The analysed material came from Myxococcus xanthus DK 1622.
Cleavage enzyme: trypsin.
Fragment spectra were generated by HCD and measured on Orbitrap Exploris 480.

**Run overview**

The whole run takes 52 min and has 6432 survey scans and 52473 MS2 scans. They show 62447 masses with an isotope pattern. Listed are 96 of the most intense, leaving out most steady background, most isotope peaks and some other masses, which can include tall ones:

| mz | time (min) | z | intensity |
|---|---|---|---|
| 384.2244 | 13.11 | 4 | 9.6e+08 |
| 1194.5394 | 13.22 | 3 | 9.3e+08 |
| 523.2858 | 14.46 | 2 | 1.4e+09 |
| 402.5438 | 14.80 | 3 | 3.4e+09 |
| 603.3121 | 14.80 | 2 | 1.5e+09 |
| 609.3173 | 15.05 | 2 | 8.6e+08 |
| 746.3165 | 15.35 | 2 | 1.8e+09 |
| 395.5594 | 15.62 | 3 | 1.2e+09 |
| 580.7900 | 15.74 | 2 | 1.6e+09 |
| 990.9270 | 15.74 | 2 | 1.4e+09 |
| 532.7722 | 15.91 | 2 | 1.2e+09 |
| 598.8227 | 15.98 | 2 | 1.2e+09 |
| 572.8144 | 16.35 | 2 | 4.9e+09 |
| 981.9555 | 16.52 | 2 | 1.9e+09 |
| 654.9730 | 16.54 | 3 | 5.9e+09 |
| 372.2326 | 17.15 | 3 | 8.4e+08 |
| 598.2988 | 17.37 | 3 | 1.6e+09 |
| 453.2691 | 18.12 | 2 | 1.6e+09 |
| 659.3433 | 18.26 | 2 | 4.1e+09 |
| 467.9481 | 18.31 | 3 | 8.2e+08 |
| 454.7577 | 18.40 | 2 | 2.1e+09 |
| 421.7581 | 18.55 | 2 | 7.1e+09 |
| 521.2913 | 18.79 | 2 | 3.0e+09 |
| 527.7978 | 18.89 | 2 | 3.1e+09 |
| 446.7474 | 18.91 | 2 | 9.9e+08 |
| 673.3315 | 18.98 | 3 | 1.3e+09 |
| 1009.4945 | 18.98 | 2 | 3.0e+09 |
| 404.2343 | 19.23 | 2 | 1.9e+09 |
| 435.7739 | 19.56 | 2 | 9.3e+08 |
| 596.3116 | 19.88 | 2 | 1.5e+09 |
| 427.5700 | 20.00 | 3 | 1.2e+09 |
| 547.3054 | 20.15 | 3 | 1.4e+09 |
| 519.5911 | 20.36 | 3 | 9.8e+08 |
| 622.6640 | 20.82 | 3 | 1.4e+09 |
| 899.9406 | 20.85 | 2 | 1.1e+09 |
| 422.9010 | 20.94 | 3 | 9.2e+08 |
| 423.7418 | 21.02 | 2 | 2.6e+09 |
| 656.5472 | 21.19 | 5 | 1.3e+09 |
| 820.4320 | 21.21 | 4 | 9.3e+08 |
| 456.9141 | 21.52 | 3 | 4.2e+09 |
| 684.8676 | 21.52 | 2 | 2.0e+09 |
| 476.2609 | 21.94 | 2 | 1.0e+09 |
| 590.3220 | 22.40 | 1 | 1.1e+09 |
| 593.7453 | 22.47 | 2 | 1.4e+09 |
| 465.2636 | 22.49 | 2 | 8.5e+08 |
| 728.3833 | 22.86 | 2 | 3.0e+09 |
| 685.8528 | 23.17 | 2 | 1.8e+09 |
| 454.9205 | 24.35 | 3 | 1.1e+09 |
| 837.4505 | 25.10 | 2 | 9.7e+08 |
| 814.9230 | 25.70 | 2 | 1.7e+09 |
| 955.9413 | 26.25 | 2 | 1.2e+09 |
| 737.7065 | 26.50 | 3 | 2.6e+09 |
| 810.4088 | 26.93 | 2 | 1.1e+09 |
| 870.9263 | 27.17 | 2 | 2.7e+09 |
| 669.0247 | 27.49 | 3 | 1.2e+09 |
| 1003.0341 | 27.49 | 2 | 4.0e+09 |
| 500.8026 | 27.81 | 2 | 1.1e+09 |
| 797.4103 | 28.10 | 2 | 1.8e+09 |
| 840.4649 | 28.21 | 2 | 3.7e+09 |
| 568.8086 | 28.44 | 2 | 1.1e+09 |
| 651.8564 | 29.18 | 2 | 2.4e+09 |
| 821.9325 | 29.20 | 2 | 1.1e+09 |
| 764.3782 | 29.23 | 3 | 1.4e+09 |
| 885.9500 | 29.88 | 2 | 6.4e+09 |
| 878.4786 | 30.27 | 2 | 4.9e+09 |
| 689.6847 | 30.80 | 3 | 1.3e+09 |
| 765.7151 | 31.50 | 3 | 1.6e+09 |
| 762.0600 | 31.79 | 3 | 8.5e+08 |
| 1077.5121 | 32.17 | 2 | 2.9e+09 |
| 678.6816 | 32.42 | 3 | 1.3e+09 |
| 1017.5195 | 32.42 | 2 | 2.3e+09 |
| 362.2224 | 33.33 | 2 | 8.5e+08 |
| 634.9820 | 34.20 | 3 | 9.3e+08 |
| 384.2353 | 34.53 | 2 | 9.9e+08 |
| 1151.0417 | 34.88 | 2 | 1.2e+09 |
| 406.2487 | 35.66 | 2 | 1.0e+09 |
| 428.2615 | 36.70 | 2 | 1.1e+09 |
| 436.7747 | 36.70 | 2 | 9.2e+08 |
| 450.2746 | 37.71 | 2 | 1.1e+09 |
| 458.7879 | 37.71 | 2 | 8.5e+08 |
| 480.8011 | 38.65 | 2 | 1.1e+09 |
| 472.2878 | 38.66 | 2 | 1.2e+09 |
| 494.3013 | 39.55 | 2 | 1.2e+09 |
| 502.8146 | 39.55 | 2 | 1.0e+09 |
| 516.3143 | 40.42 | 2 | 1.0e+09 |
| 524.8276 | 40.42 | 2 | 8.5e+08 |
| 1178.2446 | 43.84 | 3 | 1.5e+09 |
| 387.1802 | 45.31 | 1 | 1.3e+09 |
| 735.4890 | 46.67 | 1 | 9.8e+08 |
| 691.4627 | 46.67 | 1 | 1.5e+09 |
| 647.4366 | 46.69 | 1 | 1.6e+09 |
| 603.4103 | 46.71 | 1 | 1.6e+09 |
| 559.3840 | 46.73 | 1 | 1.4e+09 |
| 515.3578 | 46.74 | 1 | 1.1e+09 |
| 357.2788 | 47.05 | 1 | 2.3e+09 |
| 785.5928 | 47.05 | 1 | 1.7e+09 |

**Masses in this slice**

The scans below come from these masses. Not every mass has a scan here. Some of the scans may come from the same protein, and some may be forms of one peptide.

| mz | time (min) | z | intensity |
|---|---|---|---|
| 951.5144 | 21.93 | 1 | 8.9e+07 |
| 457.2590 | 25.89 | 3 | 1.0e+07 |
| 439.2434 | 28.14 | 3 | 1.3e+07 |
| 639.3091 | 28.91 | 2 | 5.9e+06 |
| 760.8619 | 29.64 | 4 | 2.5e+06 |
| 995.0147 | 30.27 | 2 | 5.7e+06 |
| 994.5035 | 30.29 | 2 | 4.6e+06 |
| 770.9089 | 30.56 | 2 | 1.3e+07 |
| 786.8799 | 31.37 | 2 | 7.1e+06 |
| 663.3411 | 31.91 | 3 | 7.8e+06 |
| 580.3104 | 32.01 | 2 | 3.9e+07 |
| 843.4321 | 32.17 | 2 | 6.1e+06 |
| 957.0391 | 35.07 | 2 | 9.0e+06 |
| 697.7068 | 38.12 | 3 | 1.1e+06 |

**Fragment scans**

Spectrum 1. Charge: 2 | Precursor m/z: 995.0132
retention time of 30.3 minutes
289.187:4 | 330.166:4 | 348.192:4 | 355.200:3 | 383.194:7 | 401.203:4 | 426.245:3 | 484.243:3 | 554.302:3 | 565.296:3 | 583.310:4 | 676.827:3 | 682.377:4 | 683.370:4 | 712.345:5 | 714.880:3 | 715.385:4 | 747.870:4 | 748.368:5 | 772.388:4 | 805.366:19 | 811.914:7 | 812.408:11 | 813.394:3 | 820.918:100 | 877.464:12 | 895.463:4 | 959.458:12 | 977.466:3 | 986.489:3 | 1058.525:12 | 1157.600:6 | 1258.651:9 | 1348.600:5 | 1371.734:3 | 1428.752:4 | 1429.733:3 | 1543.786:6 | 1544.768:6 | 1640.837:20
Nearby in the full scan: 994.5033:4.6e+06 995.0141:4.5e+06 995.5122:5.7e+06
Peptide candidates:
#1 YALPN(+0.98)GLTVVFEEQHAAK at M+1	90%
Marked peaks: 289.187 = y3 | 348.192 = b3 | 383.194 = int LPN(+0.98)G | 426.245 = y4 | 484.243 = int PN(+0.98)GLT | 554.302 = y5 | 583.310 = int PN(+0.98)GLTV | 714.880 = y13^2+ | 715.385 = y13^2+ 13C | 772.388 = y14^2+ | 811.914 = y15-H2O^2+ | 812.408 = y15-NH3^2+ | 820.918 = y15^2+ | 877.464 = y16^2+ | 959.458 = y8 | 1058.525 = y9 | 1157.600 = y10 | 1258.651 = y11 | 1371.734 = y12 | 1428.752 = y13 | 1543.786 = y14 | 1544.768 = b14-H2O | 1640.837 = y15

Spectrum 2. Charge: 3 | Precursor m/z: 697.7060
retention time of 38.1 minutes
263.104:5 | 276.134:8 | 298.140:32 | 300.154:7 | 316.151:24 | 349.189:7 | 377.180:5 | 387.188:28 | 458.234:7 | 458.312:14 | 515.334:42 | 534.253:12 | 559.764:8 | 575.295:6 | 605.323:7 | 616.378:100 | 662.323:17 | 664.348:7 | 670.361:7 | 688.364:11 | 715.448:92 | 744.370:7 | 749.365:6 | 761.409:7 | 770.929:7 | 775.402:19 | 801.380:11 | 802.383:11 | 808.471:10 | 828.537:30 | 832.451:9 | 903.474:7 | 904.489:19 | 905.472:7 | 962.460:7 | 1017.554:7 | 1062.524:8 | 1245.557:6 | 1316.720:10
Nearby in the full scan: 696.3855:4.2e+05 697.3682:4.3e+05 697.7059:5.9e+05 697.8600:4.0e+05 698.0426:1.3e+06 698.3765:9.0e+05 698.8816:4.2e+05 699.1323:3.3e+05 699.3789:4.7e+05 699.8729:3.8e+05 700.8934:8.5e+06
Peptide candidates:
#1 DSLAFQIGESSQIVTGGLLR	99%
Marked peaks: 276.134 = int FQ | 298.140 = b3-H2O | 300.154 = int IGE | 316.151 = b3 | 387.188 = b4 | 458.312 = y4 | 515.334 = y5 | 534.253 = b5 | 616.378 = y6 | 662.323 = b6 | 715.448 = y7 | 770.929 = y15-NH3^2+ | 775.402 = b7 | 828.537 = y8 | 1245.557 = b12-H2O | 1316.720 = y13

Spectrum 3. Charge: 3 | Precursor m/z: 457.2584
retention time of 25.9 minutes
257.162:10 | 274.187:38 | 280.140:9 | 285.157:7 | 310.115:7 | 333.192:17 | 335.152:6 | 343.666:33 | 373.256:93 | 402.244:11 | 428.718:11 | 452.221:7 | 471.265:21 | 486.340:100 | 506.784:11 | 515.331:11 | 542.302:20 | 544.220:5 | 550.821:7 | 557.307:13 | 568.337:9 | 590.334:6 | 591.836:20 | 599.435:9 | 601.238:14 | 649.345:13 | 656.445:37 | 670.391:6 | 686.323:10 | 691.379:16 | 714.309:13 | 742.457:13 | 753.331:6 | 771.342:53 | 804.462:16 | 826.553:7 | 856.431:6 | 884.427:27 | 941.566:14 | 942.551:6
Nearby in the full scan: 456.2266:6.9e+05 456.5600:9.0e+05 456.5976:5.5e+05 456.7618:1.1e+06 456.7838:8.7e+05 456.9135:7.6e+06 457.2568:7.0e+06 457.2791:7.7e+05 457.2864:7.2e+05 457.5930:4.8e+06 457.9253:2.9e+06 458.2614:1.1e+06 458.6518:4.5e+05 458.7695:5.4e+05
Peptide candidates:
#1 AYGHDGIGLLVVR	99%
Marked peaks: 257.162 = y2-NH3 | 274.187 = y2 | 310.115 = int GHD | 373.256 = y3 | 486.340 = y4 | 544.220 = b5 | 568.337 = y11^2+ | 601.238 = b6 | 656.445 = y6 | 753.331 = b8-H2O | 771.342 = b8 | 826.553 = y8 | 856.431 = a9 | 884.427 = b9

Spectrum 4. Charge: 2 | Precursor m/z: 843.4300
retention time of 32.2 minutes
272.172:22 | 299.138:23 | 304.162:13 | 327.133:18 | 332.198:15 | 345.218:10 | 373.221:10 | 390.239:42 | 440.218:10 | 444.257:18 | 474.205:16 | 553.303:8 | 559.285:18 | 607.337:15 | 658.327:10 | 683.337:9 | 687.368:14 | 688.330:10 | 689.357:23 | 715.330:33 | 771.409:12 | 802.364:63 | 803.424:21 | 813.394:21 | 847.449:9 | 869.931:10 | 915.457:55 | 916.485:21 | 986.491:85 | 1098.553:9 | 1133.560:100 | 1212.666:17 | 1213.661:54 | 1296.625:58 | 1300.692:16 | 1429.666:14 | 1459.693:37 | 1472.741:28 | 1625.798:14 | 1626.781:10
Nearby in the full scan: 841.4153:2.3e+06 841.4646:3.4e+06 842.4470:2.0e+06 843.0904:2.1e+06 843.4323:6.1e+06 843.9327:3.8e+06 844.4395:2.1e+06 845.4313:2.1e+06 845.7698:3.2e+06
Peptide candidates:
#1 LLYYFAINEDATPR	99%
Marked peaks: 272.172 = y2 | 299.138 = int YY-CO | 327.133 = int YY | 332.198 = int FAI | 373.221 = y3 | 390.239 = b3 | 440.218 = int LYY | 444.257 = y4 | 474.205 = int YYF | 553.303 = b4 | 559.285 = y5 | 688.330 = y6 | 771.409 = b6 | 802.364 = y7 | 915.457 = y8 | 986.491 = y9 | 1133.560 = y10 | 1296.625 = y11 | 1459.693 = y12

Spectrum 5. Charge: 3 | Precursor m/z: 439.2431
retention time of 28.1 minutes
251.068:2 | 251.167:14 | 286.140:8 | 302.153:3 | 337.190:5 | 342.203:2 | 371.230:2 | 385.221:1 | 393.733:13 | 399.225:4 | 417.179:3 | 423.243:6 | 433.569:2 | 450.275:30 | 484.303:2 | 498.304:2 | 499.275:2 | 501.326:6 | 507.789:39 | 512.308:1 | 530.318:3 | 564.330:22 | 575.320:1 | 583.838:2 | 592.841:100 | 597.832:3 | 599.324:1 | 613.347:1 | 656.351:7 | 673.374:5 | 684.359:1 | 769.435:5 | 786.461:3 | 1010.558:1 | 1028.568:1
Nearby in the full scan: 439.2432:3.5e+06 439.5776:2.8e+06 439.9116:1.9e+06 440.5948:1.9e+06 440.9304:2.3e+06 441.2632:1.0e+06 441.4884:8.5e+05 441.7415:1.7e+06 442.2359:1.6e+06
Peptide candidates:
#1 MGLDILGDAVRR	99%
Marked peaks: 251.167 = y4^2+ | 286.140 = int GLD | 302.153 = b3 | 337.190 = y6^2+ | 342.203 = int LDI | 385.221 = y7-NH3^2+ | 393.733 = y7^2+ | 399.225 = int GLDI | 417.179 = b4 | 433.569 = prec-NH3^3+ | 450.275 = y8^2+ | 484.303 = y4-NH3 | 499.275 = y9-NH3^2+ | 501.326 = y4 | 507.789 = y9^2+ | 564.330 = y10^2+ | 583.838 = y11-H2O^2+ | 592.841 = y11^2+ | 599.324 = y5-NH3 | 656.351 = y6-NH3 | 673.374 = y6 | 769.435 = y7-NH3 | 786.461 = y7

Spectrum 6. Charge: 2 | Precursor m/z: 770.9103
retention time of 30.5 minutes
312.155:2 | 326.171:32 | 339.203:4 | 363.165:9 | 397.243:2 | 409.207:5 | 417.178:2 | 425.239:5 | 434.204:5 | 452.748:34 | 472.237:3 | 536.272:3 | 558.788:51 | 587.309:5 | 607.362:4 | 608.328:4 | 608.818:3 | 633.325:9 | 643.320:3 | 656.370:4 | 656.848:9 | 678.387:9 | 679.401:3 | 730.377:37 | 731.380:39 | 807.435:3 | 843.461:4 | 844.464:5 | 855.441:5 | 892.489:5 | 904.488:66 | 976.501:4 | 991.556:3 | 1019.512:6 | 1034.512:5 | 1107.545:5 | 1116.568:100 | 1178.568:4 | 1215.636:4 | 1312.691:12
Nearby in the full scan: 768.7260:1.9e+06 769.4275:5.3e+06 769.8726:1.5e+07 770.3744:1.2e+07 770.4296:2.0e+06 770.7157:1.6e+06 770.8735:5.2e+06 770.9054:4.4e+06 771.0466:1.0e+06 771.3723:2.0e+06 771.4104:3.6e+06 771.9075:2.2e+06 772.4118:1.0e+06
Peptide candidates:
#1 DIPVPDPEAGLYVR	90%
Marked peaks: 312.155 = int VPD | 326.171 = b3 | 397.243 = a4 | 409.207 = int PVPD | 425.239 = b4 | 452.748 = y8^2+ | 558.788 = y10^2+ | 607.362 = y5 | 608.328 = y11^2+ | 656.848 = y12^2+ | 678.387 = y6 | 807.435 = y7 | 904.488 = y8 | 1019.512 = y9 | 1116.568 = y10 | 1215.636 = y11 | 1312.691 = y12
Probably co-isolated: TNFAMMIPPPEYK [z=2] - 363.165 = b3 | 434.204 = b4 | 536.272 = y4 | 633.325 = y5 | 730.377 = y6 | 843.461 = y7

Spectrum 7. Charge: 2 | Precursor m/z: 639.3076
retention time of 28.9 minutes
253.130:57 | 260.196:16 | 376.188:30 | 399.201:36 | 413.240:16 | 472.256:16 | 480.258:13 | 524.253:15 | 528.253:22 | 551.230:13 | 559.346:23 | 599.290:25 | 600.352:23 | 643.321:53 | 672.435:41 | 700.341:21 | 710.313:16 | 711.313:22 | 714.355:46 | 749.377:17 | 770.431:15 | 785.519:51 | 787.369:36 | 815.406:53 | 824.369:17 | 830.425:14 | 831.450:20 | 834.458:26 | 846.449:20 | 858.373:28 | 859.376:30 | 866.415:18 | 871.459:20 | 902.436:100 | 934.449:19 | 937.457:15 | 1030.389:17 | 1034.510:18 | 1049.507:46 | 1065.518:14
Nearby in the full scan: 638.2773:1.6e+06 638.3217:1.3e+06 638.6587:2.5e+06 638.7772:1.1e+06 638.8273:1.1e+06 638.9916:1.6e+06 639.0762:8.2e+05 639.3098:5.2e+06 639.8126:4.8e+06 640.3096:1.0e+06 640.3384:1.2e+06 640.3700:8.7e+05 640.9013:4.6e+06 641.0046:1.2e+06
Peptide candidates:
#1 DLFSTAYQVHP	90%
Marked peaks: 253.130 = y2 | 376.188 = b3 | 399.201 = y7-H2O^2+ | 480.258 = y4 | 643.321 = y5 | 714.355 = y6 | 815.406 = y7 | 902.436 = y8 | 1049.507 = y9

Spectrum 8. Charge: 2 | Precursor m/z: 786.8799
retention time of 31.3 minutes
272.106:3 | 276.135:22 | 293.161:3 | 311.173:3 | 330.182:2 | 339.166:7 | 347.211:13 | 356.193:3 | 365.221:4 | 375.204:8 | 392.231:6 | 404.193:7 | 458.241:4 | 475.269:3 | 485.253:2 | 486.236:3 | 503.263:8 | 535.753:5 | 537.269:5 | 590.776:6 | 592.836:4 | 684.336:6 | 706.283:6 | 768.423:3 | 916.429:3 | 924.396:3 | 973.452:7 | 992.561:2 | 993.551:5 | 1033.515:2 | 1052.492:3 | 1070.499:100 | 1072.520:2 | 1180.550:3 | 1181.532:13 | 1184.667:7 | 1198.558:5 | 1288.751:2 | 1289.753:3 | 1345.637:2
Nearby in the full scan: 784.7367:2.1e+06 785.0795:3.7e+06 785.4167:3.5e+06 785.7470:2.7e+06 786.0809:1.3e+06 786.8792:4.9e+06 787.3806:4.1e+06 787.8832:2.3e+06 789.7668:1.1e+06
Peptide candidates:
#1 VGAFQPGMTFGDFAK	99%
Marked peaks: 276.135 = int FQ | 347.211 = y3-H2O | 365.221 = y3 | 375.204 = b4 | 404.193 = int GAFQ | 475.269 = a5 | 485.253 = b5-H2O | 486.236 = b5-NH3 | 503.263 = b5 | 535.753 = y10^2+ | 537.269 = y5 | 590.776 = y11-H2O^2+ | 684.336 = y6 | 916.429 = y8 | 973.452 = y9 | 1052.492 = y10-H2O | 1070.499 = y10 | 1180.550 = y11-H2O | 1181.532 = y11-NH3 | 1198.558 = y11 | 1345.637 = y12

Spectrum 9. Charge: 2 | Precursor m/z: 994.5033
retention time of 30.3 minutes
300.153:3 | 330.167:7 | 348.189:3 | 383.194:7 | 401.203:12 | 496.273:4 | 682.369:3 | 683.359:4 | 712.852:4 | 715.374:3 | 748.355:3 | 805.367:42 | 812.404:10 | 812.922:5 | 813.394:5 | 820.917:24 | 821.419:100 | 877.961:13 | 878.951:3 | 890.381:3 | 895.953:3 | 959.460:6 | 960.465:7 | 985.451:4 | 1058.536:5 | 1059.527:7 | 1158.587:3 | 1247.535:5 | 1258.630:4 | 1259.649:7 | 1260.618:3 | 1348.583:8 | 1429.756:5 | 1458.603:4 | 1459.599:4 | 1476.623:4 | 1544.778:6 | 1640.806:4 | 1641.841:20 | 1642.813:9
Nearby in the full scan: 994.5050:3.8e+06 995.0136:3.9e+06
Peptide candidates: no peptide assigned

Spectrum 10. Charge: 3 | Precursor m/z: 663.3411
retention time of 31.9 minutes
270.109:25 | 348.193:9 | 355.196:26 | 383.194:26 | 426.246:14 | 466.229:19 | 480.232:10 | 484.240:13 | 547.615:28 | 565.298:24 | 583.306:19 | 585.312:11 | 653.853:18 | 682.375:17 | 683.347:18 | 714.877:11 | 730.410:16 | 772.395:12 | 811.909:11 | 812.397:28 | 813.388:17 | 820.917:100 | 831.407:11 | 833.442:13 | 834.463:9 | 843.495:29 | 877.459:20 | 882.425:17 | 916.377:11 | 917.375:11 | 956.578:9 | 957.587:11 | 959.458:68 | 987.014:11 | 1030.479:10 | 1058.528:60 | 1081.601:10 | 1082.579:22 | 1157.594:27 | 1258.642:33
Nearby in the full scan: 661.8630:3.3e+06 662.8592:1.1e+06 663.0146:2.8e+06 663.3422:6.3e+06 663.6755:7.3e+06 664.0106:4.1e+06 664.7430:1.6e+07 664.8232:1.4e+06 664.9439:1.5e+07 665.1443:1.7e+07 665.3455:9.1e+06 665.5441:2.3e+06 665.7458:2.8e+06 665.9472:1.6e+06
Peptide candidates:
#1 YALPN(+0.98)GLTVVFEEQHAAK	99%
Marked peaks: 270.109 = int PN(+0.98)G | 348.193 = b3 | 383.194 = int LPN(+0.98)G | 426.246 = y4 | 480.232 = y8^2+ | 484.240 = int PN(+0.98)GLT | 547.615 = y15^3+ | 583.306 = int PN(+0.98)GLTV | 585.312 = y16^3+ | 683.347 = y6 | 714.877 = y13^2+ | 772.395 = y14^2+ | 811.909 = y15-H2O^2+ | 812.397 = y7 | 820.917 = y15^2+ | 877.459 = y16^2+ | 959.458 = y8 | 1058.528 = y9 | 1157.594 = y10 | 1258.642 = y11

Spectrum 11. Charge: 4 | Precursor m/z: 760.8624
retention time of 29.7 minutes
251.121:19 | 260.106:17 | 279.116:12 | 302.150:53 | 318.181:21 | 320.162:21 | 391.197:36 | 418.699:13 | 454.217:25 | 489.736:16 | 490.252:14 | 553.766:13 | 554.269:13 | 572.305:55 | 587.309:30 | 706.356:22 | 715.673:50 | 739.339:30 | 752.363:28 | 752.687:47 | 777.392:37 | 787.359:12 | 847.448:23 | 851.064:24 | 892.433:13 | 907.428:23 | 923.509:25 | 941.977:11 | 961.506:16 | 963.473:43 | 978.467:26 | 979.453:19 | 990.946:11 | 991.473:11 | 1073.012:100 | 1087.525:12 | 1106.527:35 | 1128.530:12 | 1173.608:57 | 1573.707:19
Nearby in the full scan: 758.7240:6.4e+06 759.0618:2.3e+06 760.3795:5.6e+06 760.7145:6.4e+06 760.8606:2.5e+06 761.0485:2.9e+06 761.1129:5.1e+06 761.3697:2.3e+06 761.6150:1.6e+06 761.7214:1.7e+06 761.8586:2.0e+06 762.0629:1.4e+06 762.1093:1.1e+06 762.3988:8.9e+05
Peptide candidates:
#1 ATFAVFMQPDNDMHLRPPEGVDPAEQK	60%
Marked peaks: 302.150 = b3-H2O | 318.181 = int FAV | 320.162 = b3 | 391.197 = b4 | 572.305 = y5 | 715.673 = y19^3+ | 752.363 = b20^3+ | 851.064 = y22^3+ | 1073.012 = y19^2+ | 1128.530 = y20-NH3^2+
Probably co-isolated: AAATHATDPAAQPLWAADIMTR [z=3] - 706.356 = y6 | 739.339 = b8 | 777.392 = y7 | 907.428 = b10 | 963.473 = y8 | 978.467 = b11 | 1106.527 = b12 | 1173.608 = y10

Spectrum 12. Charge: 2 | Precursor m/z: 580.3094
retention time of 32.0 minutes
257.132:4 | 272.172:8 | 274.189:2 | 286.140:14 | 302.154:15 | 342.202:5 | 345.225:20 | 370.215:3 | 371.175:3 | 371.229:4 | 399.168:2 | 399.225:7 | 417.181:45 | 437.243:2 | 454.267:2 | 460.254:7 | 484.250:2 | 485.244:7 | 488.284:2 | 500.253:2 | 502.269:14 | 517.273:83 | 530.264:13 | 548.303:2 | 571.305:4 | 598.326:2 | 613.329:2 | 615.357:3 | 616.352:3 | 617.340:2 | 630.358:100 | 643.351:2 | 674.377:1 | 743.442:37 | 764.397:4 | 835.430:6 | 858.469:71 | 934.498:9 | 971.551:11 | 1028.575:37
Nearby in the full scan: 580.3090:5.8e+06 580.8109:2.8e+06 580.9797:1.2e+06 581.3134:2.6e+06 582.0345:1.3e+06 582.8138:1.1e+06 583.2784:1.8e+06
Compared with scan 5, the neutral mass is about 156.10 Da lighter. The peaks in common include scan 5's b3 and b4. Shifted by that mass: that scan's y4 to 345.225 (y3 here), y6 to 517.273 (y5 here), y7 to 630.358 (y6 here).
Peptide candidates:
#1 MGLDILGDAVR	99%
Marked peaks: 274.189 = y2 | 286.140 = int GLD | 302.154 = b3 | 342.202 = int LDI | 345.225 = y3 | 399.168 = b4-H2O | 399.225 = int GLDI | 417.181 = b4 | 460.254 = y4 | 502.269 = a5 | 517.273 = y5 | 530.264 = b5 | 571.305 = prec-H2O^2+ | 613.329 = y6-NH3 | 615.357 = a6 | 630.358 = y6 | 643.351 = b6 | 743.442 = y7 | 858.469 = y8 | 971.551 = y9 | 1028.575 = y10

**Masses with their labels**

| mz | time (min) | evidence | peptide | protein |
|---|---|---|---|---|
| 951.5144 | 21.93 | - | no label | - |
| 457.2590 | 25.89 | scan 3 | AYGHDGIGLLVVR | Non-haem dioxygenase N-terminal domain-containing protein (Q1CW03) |
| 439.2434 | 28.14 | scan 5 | MGLDILGDAVRR | Peptidase, M16 (Pitrilysin) family (Q1DD72) |
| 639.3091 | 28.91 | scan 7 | DLFSTAYQVHP | Peptidase, M16 (Pitrilysin) family (Q1DD72) |
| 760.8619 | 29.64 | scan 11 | ATFAVFMQPDNDMHLRPPEGVDPAEQK (uncertain) | Non-haem dioxygenase N-terminal domain-containing protein (Q1CW03), if the peptide is right |
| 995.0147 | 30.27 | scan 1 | YALPN(+0.98)GLTVVFEEQHAAK at M+1 | Peptidase, M16 (Pitrilysin) family (Q1DD72) |
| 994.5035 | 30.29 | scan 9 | no label | - |
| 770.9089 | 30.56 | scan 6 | DIPVPDPEAGLYVR | Non-haem dioxygenase N-terminal domain-containing protein (Q1CW03) |
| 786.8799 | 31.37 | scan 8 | VGAFQPGMTFGDFAK | Non-haem dioxygenase N-terminal domain-containing protein (Q1CW03) |
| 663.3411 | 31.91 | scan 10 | YALPN(+0.98)GLTVVFEEQHAAK | Peptidase, M16 (Pitrilysin) family (Q1DD72) |
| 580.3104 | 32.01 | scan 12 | MGLDILGDAVR | Peptidase, M16 (Pitrilysin) family (Q1DD72) |
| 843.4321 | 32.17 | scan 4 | LLYYFAINEDATPR | Non-haem dioxygenase N-terminal domain-containing protein (Q1CW03) |
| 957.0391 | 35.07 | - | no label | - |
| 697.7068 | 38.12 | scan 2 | DSLAFQIGESSQIVTGGLLR | Non-haem dioxygenase N-terminal domain-containing protein (Q1CW03) |

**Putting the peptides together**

- Scans 1, 5, 7, 10 and 12: 4 peptides of Peptidase, M16 (Pitrilysin) family (MXAN_1141, Q1DD72). These scans cover residues 72-89, 164-175 and 208-218 of its 934 residues.
- Scans 2, 3, 4, 6 and 8: 5 peptides of Non-haem dioxygenase N-terminal domain-containing protein (MXAN_7307, Q1CW03). These scans cover residues 129-141, 291-304, 341-354, 368-387 and 434-448 of its 459 residues. Scan 11 may belong here too.